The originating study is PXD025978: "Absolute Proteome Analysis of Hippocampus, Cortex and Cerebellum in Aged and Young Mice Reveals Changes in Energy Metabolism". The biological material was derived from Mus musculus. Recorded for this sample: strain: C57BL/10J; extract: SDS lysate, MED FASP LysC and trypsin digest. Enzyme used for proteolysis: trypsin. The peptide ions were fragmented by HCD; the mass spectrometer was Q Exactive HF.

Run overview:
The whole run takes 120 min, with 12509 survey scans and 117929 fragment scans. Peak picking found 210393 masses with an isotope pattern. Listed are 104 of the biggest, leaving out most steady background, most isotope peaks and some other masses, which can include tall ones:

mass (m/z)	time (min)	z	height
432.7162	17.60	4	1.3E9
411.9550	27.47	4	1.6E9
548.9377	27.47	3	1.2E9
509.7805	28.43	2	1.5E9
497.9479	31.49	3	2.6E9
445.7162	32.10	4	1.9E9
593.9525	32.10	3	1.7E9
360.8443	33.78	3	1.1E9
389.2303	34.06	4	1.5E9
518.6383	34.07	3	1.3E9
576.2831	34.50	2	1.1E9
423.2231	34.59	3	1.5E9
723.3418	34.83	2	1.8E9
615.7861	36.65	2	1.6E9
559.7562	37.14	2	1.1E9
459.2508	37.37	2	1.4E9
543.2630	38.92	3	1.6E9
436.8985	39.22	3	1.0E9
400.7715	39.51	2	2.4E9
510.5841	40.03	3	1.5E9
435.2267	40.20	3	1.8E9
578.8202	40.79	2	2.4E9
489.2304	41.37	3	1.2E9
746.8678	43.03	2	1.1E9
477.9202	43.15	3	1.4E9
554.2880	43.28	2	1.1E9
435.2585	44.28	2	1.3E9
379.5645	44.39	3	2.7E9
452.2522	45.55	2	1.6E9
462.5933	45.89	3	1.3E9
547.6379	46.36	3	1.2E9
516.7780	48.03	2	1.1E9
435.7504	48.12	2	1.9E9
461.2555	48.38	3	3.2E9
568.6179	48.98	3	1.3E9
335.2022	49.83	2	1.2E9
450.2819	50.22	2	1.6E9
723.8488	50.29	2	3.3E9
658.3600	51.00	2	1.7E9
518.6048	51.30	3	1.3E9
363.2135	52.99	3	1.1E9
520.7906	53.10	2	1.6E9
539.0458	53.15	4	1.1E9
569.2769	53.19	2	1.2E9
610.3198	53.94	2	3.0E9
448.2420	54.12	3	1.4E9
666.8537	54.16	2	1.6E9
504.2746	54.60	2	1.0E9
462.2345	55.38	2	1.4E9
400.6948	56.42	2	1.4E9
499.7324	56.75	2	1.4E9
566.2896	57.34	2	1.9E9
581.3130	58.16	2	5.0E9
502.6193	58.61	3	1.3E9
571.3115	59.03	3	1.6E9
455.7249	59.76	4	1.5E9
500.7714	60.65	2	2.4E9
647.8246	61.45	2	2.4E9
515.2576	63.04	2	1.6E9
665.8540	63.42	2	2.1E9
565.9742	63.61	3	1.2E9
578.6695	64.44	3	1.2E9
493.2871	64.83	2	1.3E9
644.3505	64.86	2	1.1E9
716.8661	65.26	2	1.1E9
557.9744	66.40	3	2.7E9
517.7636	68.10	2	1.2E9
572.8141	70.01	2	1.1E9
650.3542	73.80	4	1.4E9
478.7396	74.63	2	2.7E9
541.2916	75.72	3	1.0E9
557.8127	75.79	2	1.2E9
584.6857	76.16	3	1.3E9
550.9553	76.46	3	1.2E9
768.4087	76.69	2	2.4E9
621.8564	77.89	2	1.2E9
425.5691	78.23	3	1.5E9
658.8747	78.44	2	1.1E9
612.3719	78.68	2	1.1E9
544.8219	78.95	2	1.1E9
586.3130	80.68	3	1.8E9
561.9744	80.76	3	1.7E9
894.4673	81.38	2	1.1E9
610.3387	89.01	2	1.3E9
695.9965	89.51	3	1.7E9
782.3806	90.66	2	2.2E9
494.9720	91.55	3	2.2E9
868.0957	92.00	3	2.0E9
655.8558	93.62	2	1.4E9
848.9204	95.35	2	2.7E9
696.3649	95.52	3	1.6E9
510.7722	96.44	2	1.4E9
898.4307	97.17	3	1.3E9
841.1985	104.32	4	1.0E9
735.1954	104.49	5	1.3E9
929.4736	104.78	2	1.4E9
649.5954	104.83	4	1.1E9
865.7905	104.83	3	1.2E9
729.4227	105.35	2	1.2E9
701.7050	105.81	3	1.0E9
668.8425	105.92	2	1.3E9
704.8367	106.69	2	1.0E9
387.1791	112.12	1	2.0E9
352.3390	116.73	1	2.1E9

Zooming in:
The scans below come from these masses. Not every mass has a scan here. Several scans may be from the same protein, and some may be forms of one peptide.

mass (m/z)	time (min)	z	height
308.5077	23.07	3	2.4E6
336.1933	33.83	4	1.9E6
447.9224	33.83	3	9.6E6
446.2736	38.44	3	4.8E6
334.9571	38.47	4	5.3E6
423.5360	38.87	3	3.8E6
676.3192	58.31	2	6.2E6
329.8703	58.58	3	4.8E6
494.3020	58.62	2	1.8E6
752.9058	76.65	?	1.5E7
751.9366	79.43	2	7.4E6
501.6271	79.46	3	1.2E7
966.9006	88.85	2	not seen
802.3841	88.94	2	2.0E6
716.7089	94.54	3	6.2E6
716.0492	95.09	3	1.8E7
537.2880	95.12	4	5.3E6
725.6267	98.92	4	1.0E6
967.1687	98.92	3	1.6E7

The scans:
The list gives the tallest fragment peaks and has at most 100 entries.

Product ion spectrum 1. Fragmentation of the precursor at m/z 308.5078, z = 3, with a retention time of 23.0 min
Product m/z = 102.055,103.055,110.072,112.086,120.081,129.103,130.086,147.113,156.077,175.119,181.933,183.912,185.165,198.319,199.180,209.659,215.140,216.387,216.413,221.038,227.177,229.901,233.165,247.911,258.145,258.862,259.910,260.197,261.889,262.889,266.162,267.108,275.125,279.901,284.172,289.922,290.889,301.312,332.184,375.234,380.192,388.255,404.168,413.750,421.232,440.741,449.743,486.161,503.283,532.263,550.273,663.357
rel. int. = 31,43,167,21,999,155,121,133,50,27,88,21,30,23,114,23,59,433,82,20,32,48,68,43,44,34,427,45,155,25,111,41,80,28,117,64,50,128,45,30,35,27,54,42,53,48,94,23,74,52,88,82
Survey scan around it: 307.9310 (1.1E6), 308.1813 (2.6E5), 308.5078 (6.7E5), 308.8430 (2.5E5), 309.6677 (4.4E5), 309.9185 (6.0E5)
Assignments:
y(1) 147.113
y(2) 284.172
y(3) 421.232
y(4) 550.273
y(5) 663.357
y(5)^2 332.184
b(4) 503.283
y(1)-H2O 129.103
y(1)-NH3 130.086
y(2)-H2O 266.162
y(4)-H2O 532.263
a(2) 233.165
int LL-CO 199.180
int LL 227.177
int EH 267.108
int HH 275.125
int LEH 380.192
int EHH 404.168
imm E 102.055
imm H 110.072
imm F 120.081
Peptide call: FLLEHHK - near certain
Protein: DCN1-like protein 1 (Dcun1d1, Q9QZ73) (or a close relative)

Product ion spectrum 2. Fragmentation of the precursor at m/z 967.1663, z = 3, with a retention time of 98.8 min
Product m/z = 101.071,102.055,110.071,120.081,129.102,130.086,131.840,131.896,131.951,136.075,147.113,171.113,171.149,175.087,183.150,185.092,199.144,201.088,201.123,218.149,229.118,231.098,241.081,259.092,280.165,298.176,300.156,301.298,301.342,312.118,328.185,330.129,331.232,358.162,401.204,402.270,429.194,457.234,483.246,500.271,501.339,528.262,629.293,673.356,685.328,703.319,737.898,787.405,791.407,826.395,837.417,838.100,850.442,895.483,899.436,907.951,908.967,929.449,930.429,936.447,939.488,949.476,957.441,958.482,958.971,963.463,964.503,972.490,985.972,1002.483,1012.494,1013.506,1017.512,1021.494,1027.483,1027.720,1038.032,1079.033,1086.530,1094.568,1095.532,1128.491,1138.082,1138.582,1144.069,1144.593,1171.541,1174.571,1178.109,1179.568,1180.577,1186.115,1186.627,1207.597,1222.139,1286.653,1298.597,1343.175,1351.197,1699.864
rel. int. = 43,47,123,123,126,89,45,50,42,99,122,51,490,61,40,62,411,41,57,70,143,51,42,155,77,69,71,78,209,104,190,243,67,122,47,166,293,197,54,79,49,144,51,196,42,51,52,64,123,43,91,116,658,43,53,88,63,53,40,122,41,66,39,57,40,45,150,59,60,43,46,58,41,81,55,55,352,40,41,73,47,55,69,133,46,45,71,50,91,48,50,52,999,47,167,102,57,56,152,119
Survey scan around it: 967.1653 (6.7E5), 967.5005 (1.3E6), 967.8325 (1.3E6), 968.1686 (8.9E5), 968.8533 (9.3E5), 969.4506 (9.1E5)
Assignments:
y(1) 147.113
y(2) 218.149
y(3) 331.232
y(4) 402.270
y(5) 501.339
y(16) 1699.864
y(16)^2 850.442
y(17)^2 907.951
y(18)^2 964.503
y(19)^2 1038.032
y(20)^2 1094.568
y(21)^2 1138.082
y(22)^2 1186.627
y(23)^2 1222.139
y(24)^2 1286.653
y(25)^2 1351.197
b(2) 199.144
b(3) 328.185
b(4) 457.234
b(5) 528.262
b(9) 972.490
y(1)-H2O 129.102
y(1)-NH3 130.086
y(2)-NH3 201.123
y(10)-H2O^2 500.271
y(17)-NH3^2 899.436
y(22)-NH3^2 1178.109
b(19)-NH3^2 1027.483
a(2) 171.149
int AV 171.113
int PS 185.092
int EA 201.088
int VE 229.118
int ET 231.098
int EE-H2O 241.081
int EE 259.092
int PSI-H2O 280.165
int PSI 298.176
int EEA-H2O 312.118
int EEA 330.129
int VEE 358.162
int VEEA 429.194
int PSIFLD 673.356
imm Q 101.071
imm E 102.055
imm F 120.081
y(21)^2 isotope 1138.582
Peptide call: VVEEAPSIFLDPETRQAMGEQAVALAK - near certain
Protein: Propionyl-CoA carboxylase alpha chain, mitochondrial (Pcca, Q91ZA3)

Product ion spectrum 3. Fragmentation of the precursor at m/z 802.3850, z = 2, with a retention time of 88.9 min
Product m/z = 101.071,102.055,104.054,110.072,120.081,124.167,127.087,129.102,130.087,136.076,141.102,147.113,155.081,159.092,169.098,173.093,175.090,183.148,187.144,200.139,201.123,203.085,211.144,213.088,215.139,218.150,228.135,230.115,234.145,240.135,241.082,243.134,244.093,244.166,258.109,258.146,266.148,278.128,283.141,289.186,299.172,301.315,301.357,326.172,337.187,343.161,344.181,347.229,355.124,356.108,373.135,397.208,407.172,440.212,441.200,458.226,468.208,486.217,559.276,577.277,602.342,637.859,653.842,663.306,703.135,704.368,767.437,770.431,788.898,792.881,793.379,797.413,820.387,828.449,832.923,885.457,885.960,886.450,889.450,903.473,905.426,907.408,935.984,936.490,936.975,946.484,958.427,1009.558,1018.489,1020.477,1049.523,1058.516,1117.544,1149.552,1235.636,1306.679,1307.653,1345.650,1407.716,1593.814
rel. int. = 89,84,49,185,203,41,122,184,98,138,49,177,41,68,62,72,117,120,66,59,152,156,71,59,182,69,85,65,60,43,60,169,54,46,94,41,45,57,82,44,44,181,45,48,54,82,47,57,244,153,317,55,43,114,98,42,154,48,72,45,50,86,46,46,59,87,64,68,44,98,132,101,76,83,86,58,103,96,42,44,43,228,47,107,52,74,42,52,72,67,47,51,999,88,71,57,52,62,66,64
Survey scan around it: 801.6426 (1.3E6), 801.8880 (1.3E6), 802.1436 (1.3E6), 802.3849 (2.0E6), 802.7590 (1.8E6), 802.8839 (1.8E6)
Assignments:
y(2) 278.128
y(3) 407.172
y(5) 577.277
y(8) 907.408
y(10) 1117.544
y(10)^2 559.276
y(12) 1345.650
b(2) 258.109
b(3) 373.135
b(4) 486.217
b(2)-NH3 241.082
b(3)-H2O 355.124
b(3)-NH3 356.108
b(4)-H2O 468.208
a(1) 101.071
a(2) 230.115
a(4) 458.226
precursor-H2O^2 792.881
int ISG-H2O 240.135
int ISG 258.146
int DIP 326.172
imm E 102.055
imm W 159.092
precursor-H2O^2 isotope 793.379
Peptide call: QEDIPISGWAVECR as its M+1 isotope - near certain
Protein: Propionyl-CoA carboxylase alpha chain, mitochondrial (Pcca, Q91ZA3)

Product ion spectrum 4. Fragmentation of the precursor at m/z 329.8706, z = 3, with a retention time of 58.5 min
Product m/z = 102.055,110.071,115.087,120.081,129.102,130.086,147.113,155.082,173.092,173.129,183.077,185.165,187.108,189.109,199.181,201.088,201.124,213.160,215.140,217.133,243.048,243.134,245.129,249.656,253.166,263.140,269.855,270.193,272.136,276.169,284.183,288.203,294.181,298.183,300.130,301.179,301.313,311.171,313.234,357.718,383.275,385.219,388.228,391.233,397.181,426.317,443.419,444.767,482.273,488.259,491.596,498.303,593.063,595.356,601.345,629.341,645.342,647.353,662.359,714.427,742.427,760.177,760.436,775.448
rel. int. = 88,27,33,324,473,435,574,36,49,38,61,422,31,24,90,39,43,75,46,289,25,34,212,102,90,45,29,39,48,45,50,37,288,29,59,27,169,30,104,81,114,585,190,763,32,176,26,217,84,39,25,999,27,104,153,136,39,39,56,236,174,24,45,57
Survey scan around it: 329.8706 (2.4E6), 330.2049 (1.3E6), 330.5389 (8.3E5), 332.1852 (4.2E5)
Assignments:
y(1) 147.113
y(2) 294.181
y(3) 391.233
y(5) 662.359
y(6) 775.448
y(6)^2 388.228
y(7)^2 444.767
b(2) 213.160
y(1)-H2O 129.102
y(1)-NH3 130.086
y(2)-H2O 276.169
a(2) 185.165
int LIR 383.275
int IRD 385.219
int IRDP 482.273
int LIRD 498.303
imm F 120.081
Peptide call: VLIRDPFK - near certain
Protein: Arsenite methyltransferase (As3mt, Q91WU5)

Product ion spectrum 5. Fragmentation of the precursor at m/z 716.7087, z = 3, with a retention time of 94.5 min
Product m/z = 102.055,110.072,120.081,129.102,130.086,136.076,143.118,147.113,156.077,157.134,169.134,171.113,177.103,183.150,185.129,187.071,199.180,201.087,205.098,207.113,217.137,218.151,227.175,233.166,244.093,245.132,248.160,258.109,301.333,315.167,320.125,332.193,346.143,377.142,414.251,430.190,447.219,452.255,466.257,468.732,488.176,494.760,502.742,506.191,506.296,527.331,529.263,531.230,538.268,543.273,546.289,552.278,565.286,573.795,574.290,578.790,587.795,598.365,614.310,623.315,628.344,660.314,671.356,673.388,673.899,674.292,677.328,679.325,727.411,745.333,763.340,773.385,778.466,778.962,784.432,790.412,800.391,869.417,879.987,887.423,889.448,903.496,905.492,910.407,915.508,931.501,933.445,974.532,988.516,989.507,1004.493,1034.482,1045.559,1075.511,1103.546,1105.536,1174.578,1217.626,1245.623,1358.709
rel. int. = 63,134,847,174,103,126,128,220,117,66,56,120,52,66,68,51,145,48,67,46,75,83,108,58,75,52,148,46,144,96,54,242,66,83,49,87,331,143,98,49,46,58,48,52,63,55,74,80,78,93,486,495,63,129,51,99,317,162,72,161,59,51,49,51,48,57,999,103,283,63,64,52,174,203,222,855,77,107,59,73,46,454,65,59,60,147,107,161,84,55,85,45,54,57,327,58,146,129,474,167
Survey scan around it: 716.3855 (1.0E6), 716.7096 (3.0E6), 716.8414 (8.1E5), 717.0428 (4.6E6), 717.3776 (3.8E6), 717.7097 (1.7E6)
Assignments:
y(1) 147.113
y(2) 218.151
y(3) 332.193
y(4) 447.219
y(5) 546.289
y(6) 677.328
y(7) 790.412
y(8) 903.496
y(8)^2 452.255
y(9) 974.532
y(12) 1217.626
y(19)^2 989.507
b(2) 171.113
b(4) 414.251
b(5) 527.331
b(6) 598.365
b(7) 727.411
b(8) 784.432
b(9) 931.501
b(9)^2 466.257
b(10) 988.516
b(10)^2 494.760
b(11) 1103.546
b(11)^2 552.278
b(12) 1174.578
b(12)^2 587.795
b(13) 1245.623
b(13)^2 623.315
b(14) 1358.709
y(1)-H2O 129.102
y(1)-NH3 130.086
y(3)-NH3 315.167
y(4)-NH3 430.190
y(5)-NH3 529.263
y(7)-NH3 773.385
b(11)-H2O^2 543.273
b(12)-H2O^2 578.790
b(13)-H2O^2 614.310
a(2) 143.118
int IA-CO 157.134
int GF-CO 177.103
int IA 185.129
int EG 187.071
int LI-CO 199.180
int AE 201.087
int GF 205.098
int IM-CO 217.137
int LI 227.175
int GDA 244.093
int IM 245.132
int AEG 258.109
int FGD 320.125
int MVD 346.143
imm E 102.055
imm F 120.081
Peptide call: VASRIAEGFGDAALIMVDNAK - near certain
Protein: ER membrane protein complex subunit 8 (Emc8, O70378)

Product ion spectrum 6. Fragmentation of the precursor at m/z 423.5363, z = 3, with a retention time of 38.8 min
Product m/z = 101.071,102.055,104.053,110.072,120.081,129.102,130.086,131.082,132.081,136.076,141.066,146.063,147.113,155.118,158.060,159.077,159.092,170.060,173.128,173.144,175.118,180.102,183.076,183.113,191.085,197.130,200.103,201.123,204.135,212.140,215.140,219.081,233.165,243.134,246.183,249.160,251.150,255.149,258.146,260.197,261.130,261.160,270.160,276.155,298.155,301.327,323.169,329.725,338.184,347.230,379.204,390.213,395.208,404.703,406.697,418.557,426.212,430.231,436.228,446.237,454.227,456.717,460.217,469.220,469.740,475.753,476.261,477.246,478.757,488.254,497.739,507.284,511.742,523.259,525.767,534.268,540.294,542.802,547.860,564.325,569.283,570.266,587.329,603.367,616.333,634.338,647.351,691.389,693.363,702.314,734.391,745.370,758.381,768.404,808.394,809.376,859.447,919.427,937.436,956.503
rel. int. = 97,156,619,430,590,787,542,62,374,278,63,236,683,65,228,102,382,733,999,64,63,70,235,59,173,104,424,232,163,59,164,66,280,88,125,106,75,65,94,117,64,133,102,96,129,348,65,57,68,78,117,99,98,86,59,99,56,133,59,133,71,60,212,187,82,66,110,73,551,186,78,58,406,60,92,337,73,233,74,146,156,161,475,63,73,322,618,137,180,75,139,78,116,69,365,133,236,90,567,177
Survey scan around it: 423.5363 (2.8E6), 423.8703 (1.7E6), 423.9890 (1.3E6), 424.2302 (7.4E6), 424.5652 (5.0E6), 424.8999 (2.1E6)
Assignments:
y(1) 147.113
y(4) 564.325
y(5) 693.363
y(6) 808.394
y(6)^2 404.703
y(7) 937.436
y(7)^2 469.220
y(8)^2 525.767
y(9)^2 569.283
b(2) 219.081
y(1)-H2O 129.102
y(1)-NH3 130.086
y(5)-H2O^2 338.184
y(7)-H2O 919.427
y(7)-H2O^2 460.217
a(2) 191.085
imm E 102.055
imm M 104.053
imm F 120.081
Peptide call: MSIEDENFRK - near certain
Protein: Zinc finger CCCH domain-containing protein 14 (Zc3h14, Q8BJ05)
Probable co-eluting peptide: WKPPQGTESIK, 3+, precursor 424.23. Ions: y(2) 260.197, y(3) 347.230, y(6) 634.338, y(8) 859.447, y(9) 956.503

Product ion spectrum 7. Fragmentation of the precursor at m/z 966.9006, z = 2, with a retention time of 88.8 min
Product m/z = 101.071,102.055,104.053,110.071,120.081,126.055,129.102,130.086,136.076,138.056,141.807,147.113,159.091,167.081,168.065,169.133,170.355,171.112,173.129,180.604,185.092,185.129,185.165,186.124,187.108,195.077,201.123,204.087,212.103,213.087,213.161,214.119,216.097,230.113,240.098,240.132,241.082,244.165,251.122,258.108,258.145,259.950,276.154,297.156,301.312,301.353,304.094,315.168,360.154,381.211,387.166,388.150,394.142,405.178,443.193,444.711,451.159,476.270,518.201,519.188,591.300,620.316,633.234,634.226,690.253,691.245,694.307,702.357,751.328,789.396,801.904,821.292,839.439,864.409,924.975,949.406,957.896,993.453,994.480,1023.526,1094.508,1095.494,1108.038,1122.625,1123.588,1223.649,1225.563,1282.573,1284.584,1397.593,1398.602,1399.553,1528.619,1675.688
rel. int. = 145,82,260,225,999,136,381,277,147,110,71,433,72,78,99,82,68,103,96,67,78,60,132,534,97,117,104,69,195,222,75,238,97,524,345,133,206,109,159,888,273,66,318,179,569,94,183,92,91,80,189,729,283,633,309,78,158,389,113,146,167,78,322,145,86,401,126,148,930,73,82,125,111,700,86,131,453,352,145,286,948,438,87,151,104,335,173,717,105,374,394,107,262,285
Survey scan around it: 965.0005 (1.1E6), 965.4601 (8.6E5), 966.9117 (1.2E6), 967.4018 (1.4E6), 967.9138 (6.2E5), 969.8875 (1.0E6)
Assignments:
y(1) 147.113
y(2) 276.154
y(4) 476.270
y(5) 591.300
y(6) 694.307
y(7) 751.328
y(8) 864.409
y(9) 993.453
y(10) 1094.508
y(11) 1225.563
y(12) 1282.573
y(13) 1397.593
y(14) 1528.619
y(15) 1675.688
b(2) 258.108
b(3) 405.178
y(1)-H2O 129.102
y(1)-NH3 130.086
y(2)-H2O 258.145
b(2)-H2O 240.098
b(2)-NH3 241.082
b(3)-H2O 387.166
b(3)-NH3 388.150
b(4)-H2O 518.201
b(4)-NH3 519.188
b(5)-H2O 633.234
b(5)-NH3 634.226
b(6)-H2O 690.253
b(6)-NH3 691.245
b(7)-H2O 821.292
a(1) 101.071
a(2) 230.113
precursor-H2O^2 957.896
int LG 171.112
int SI-CO 173.129
int SI 201.123
int MDG 304.094
int FMD 394.142
imm E 102.055
imm M 104.053
imm F 120.081
y(13) isotope 1398.602
Peptide call: QEFMDGMTELGCDSIEK - near certain
Protein: DCN1-like protein 1 (Dcun1d1, Q9QZ73)

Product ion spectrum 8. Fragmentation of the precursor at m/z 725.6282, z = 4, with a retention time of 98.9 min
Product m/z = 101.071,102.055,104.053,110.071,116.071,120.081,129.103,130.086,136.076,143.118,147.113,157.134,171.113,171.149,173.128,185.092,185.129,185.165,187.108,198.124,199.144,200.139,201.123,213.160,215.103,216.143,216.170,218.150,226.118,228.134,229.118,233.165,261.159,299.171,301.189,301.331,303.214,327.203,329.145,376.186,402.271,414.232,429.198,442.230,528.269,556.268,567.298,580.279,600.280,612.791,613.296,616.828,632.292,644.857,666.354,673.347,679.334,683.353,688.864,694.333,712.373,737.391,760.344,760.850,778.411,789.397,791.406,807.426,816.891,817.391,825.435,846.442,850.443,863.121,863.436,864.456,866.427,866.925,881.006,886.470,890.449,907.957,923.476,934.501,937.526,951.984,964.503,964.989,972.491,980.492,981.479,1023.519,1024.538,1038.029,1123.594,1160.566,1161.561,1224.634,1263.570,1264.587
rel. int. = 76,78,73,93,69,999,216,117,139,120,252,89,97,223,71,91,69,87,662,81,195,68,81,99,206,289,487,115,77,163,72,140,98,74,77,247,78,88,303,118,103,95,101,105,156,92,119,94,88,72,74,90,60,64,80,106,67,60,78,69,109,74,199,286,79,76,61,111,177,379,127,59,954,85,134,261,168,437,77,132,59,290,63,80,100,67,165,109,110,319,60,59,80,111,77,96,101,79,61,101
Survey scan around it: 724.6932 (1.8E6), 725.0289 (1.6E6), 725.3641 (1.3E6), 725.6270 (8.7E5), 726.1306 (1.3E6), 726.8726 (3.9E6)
Same neutral mass as scan 2, at another charge and at about the same time. The peaks in common include that scan's b(5), y(1), y(2), y(4), y(16)^2, y(17)^2, y(18)^2 and y(19)^2.
Assignments:
y(1) 147.113
y(2) 218.150
y(4) 402.271
y(14)^2 737.391
y(16)^2 850.443
y(16)^3 567.298
y(17)^2 907.957
y(18)^2 964.503
y(19)^2 1038.029
y(22)^3 791.406
b(2) 199.144
b(5) 528.269
b(8) 825.435
y(1)-H2O 129.103
y(1)-NH3 130.086
y(2)-H2O 200.139
y(2)-NH3 201.123
b(7)-H2O 694.333
b(8)-H2O 807.426
a(2) 171.149
int QAV 299.171
int EQA 329.145
int FLD 376.186
int VEEA 429.198
imm Q 101.071
imm E 102.055
imm M 104.053
imm F 120.081
Peptide call: VVEEAPSIFLDPETRQAMGEQAVALAK - very likely
Protein: Propionyl-CoA carboxylase alpha chain, mitochondrial (Pcca, Q91ZA3)

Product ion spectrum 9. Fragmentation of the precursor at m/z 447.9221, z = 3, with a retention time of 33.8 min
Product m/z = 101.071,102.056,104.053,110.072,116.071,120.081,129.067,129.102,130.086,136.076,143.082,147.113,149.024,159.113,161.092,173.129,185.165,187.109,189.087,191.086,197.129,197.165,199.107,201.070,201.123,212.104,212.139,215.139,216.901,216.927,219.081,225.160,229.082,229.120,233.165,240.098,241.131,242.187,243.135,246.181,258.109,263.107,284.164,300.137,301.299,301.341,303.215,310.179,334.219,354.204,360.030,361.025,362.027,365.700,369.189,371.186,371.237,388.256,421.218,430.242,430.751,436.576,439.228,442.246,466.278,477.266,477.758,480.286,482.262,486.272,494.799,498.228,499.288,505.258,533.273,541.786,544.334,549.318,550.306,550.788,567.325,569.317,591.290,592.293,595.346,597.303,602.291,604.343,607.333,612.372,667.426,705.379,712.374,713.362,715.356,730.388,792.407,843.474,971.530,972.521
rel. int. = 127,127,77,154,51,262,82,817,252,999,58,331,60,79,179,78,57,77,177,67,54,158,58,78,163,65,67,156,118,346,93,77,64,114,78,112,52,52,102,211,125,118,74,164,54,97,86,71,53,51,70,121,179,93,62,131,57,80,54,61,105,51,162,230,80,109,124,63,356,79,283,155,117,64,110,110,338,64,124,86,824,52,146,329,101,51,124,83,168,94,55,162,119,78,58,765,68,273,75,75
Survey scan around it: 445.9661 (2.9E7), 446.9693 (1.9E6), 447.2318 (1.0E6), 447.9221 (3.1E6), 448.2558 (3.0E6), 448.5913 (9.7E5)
Assignments:
y(1) 147.113
y(2) 310.179
y(3) 466.278
y(4) 567.325
y(4)^2 284.164
y(5) 730.388
y(5)^2 365.700
y(6) 843.474
y(7) 971.530
y(7)^2 486.272
y(8)^2 550.788
y(9)^2 607.333
b(2) 242.187
b(4) 499.288
b(5) 612.372
y(1)-H2O 129.102
y(1)-NH3 130.086
y(4)-H2O 549.318
y(5)-H2O 712.374
y(5)-NH3 713.362
y(7)-H2O^2 477.266
y(7)-NH3^2 477.758
y(8)-H2O^2 541.786
b(2)-NH3 225.160
b(3)-NH3 354.204
b(4)-NH3 482.262
b(5)-NH3 595.346
precursor-NH3^3 442.246
int LE-CO 215.139
int EQ-H2O 240.098
int LE 243.135
int EQ 258.109
int YTR 421.218
imm Q 101.071
imm E 102.056
imm Y 136.076
Peptide call: KLEQLYTRYK - near certain
Protein: DCN1-like protein 1 (Dcun1d1, Q9QZ73)

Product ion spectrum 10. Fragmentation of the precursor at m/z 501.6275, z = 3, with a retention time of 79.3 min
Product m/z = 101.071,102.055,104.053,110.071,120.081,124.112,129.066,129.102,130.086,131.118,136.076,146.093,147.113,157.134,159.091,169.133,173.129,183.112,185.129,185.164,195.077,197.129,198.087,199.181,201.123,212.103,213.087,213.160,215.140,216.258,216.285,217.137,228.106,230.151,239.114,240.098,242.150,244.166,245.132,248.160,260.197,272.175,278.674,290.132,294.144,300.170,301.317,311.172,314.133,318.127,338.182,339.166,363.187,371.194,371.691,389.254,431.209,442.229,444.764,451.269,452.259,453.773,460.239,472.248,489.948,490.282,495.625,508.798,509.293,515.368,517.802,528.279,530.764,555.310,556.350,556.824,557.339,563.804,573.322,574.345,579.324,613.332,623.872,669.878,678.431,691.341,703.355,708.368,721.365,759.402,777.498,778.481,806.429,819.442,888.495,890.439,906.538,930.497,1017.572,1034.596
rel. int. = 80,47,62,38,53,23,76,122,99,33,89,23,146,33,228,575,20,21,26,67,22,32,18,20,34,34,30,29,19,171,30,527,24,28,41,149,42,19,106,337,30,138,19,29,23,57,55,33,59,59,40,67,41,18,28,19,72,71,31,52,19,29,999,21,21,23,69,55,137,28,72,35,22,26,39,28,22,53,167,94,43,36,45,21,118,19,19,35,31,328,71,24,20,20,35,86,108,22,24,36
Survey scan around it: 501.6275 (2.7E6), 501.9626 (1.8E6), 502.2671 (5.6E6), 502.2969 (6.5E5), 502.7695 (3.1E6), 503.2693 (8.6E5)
Assignments:
y(1) 147.113
y(2) 260.197
y(4) 515.368
y(5) 678.431
y(6) 777.498
y(6)^2 389.254
y(7) 906.538
y(7)^2 453.773
y(8) 1034.596
y(8)^2 517.802
y(9)^2 574.345
y(10)^2 623.872
y(1)-H2O 129.102
y(1)-NH3 130.086
y(7)-H2O^2 444.764
y(8)-NH3 1017.572
y(8)-H2O^2 508.798
y(8)-NH3^2 509.293
b(2)-H2O 239.114
b(2)-NH3 240.098
b(3)-H2O 338.182
b(3)-NH3 339.166
b(4)-H2O 451.269
b(5)-H2O 579.324
b(6)-H2O 708.368
b(9)-H2O^2 563.804
b(10)-H2O^2 613.332
b(11)-H2O^2 669.878
a(1) 101.071
precursor-H2O^3 495.625
int LQE 371.194
imm E 102.055
imm Y 136.076
Peptide call: QQVLQEVYRVLK - near certain
Protein: Arsenite methyltransferase (As3mt, Q91WU5)
Probable co-eluting peptide: LMWIPDTK, 2+, precursor 502.27. Ions: b(2) 245.132, y(2) 248.160, y(3) 363.187, b(3) 431.209, y(4) 460.239, y(5) 573.322, y(6) 759.402, y(7) 890.439

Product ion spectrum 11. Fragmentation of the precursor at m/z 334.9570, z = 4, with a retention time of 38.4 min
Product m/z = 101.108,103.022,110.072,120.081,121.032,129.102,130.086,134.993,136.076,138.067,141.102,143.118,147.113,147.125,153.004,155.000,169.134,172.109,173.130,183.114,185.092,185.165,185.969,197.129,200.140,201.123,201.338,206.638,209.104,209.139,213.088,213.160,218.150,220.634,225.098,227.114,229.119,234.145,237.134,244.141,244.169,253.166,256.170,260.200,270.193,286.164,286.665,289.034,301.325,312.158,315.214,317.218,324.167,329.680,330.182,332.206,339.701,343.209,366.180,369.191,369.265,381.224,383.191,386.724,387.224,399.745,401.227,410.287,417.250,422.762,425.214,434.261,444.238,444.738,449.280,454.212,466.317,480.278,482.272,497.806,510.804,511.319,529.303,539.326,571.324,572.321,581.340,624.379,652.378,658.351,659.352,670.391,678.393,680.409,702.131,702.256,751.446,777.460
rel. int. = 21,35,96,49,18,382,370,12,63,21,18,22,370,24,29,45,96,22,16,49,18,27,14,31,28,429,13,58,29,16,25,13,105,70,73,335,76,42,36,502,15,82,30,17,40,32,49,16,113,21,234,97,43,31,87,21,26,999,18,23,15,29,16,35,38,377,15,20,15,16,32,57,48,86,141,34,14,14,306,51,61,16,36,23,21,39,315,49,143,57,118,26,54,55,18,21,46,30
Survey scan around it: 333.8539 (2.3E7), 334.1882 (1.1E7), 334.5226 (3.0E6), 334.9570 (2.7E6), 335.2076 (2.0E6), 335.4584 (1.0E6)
Assignments:
y(1) 147.113
y(2) 218.150
y(3) 317.218
y(5) 529.303
y(7)^2 399.745
y(8)^2 449.280
y(9)^2 497.806
y(9)^3 332.206
b(2) 244.141
b(3) 343.209
b(3)^2 172.109
b(4)^2 220.634
b(5) 539.326
b(9)^2 510.804
y(1)-H2O 129.102
y(1)-NH3 130.086
y(2)-H2O 200.140
y(2)-NH3 201.123
b(2)-NH3 227.114
a(3) 315.214
int VP-CO 169.134
int PD-CO 185.092
int VI-CO 185.165
int VP 197.129
int PD 213.088
int VI 213.160
int IR 270.193
int PDV 312.158
int RPD 369.191
int PDVA 383.191
int PVIR 466.317
int IRPD 482.272
int PVIRPD 678.393
imm K 101.108
Peptide call: SRVPVIRPDVAK - near certain
Protein: Propionyl-CoA carboxylase alpha chain, mitochondrial (Pcca, Q91ZA3)

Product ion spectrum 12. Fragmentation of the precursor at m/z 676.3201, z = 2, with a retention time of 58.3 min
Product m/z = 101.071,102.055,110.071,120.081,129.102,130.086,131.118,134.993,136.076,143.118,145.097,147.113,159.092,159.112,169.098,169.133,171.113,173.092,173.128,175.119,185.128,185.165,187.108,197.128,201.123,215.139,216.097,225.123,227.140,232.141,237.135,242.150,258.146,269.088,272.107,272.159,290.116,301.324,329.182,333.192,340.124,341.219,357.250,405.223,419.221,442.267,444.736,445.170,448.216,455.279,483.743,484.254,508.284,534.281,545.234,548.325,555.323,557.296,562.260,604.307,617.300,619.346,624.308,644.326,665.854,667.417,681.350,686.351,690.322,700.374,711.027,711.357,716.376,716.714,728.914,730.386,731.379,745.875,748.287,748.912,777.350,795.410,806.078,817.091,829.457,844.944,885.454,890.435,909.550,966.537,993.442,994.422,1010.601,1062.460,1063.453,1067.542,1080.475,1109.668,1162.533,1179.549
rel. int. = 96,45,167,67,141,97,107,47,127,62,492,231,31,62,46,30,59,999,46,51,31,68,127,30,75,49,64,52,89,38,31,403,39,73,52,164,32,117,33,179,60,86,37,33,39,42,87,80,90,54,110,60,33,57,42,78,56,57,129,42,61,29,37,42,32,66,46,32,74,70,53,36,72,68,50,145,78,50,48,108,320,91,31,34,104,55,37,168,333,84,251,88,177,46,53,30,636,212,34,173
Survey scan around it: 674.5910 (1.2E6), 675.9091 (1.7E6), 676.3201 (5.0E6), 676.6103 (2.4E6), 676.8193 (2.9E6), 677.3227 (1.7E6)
Assignments:
y(1) 147.113
y(2) 333.192
y(3) 448.216
y(4) 562.260
y(5) 690.322
y(6) 777.350
y(7) 890.435
y(8) 993.442
y(9) 1080.475
y(10) 1179.549
b(2) 173.092
b(3) 272.159
y(1)-H2O 129.102
y(1)-NH3 130.086
y(4)-NH3 545.234
y(9)-H2O 1062.460
y(9)-NH3 1063.453
a(2) 145.097
int AV-CO 143.118
int VS-CO 159.112
int VS-H2O 169.098
int AV 171.113
int LS-CO 173.128
int VS 187.108
int LS 201.123
int SQ 216.097
int AVS 258.146
int VSC-H2O 272.107
int VSC 290.116
int LSQ 329.182
int SQND 445.170
imm Q 101.071
imm W 159.092
Peptide call: TAVSCLSQNDWK - near certain
Protein: DCN1-like protein 1 (Dcun1d1, Q9QZ73)
Probable co-eluting peptide: LQVTPEGRIPLK, 2+, precursor 675.91. Ions: b(2) 242.150, b(3) 341.219, y(3) 357.250, b(4) 442.267, y(8) 909.550, y(9) 1010.601, y(10) 1109.668

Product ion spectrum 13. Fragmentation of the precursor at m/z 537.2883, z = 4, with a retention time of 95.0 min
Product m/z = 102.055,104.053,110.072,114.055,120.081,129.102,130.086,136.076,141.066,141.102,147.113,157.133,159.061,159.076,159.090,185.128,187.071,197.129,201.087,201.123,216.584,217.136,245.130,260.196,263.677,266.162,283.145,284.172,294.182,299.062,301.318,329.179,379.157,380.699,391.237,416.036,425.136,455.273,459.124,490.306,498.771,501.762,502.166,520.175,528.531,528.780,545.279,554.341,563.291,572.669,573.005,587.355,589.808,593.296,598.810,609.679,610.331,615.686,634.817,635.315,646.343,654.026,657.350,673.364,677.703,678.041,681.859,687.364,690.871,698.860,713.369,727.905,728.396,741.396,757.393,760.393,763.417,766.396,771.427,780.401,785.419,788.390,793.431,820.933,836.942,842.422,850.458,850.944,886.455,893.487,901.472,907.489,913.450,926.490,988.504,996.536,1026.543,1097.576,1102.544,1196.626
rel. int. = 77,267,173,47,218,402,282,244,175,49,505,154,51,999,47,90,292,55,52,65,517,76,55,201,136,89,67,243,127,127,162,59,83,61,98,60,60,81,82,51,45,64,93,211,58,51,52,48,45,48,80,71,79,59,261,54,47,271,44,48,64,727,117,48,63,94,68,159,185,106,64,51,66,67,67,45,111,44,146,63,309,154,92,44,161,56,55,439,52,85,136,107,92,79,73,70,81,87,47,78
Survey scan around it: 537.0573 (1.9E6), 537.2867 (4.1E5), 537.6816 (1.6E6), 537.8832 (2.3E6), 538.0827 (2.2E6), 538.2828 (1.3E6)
Assignments:
y(1) 147.113
y(2) 260.196
y(3) 391.237
y(4) 490.306
y(5) 587.355
y(5)^2 294.182
y(15)^3 572.669
y(16)^3 615.686
y(17)^3 654.026
y(18)^3 677.703
b(2) 187.071
b(10) 1097.576
b(13)^2 698.860
b(14)^2 780.401
y(1)-H2O 129.102
y(1)-NH3 130.086
a(2) 159.076
imm E 102.055
imm M 104.053
imm Y 136.076
y(15)^3 isotope 573.005
y(18)^3 isotope 678.041
Peptide call: DADEAVRIAREIGYPVMIK - near certain
Protein: Propionyl-CoA carboxylase alpha chain, mitochondrial (Pcca, Q91ZA3)
Probable co-eluting peptide: VQRAVCMLSNTTAIAEAWARLDHK, 5+, precursor 537.68. Ions: y(2) 284.172, b(4) 455.273, b(5) 554.341, b(6) 657.350, b(7) 788.390, b(8) 901.472, b(9) 988.504, y(8) 996.536, b(10) 1102.544

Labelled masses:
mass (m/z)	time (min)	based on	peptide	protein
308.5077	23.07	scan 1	FLLEHHK	Dcun1d1 (or a close relative)
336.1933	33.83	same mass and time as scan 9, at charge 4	KLEQLYTRYK	Dcun1d1
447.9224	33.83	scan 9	KLEQLYTRYK	Dcun1d1
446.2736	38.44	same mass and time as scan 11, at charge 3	SRVPVIRPDVAK	Pcca
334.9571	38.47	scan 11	SRVPVIRPDVAK	Pcca
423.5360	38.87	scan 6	MSIEDENFRK	Zc3h14
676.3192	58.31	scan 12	TAVSCLSQNDWK	Dcun1d1
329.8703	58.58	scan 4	VLIRDPFK	As3mt
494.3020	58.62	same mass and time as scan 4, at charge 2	VLIRDPFK	As3mt
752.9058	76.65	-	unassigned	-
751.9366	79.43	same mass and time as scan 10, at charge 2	QQVLQEVYRVLK	As3mt
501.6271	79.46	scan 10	QQVLQEVYRVLK	As3mt
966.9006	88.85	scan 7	QEFMDGMTELGCDSIEK	Dcun1d1
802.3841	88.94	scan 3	QEDIPISGWAVECR as its M+1 isotope	Pcca
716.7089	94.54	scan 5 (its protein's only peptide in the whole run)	VASRIAEGFGDAALIMVDNAK	Emc8 (rests on one peptide)
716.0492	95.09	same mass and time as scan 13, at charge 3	DADEAVRIAREIGYPVMIK	Pcca
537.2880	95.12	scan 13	DADEAVRIAREIGYPVMIK	Pcca
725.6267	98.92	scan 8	VVEEAPSIFLDPETRQAMGEQAVALAK	Pcca
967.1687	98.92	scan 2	VVEEAPSIFLDPETRQAMGEQAVALAK	Pcca

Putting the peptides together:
- Scans 1, 7, 9 and 12: 4 peptides of DCN1-like protein 1 (Dcun1d1, Q9QZ73). These scans cover residues 25-36, 64-73, 120-136 and 199-205 of its 259 residues. 1 of the peptides could also come from a close relative.
- Scans 2, 3, 8, 11 and 13: 4 peptides of Propionyl-CoA carboxylase alpha chain, mitochondrial (Pcca, Q91ZA3). These scans cover residues 197-215, 295-321, 382-395 and 543-554 of its 724 residues.
- Scans 4 and 10: 2 peptides of Arsenite methyltransferase (As3mt, Q91WU5). These scans cover residues 166-177 and 342-349 of its 376 residues.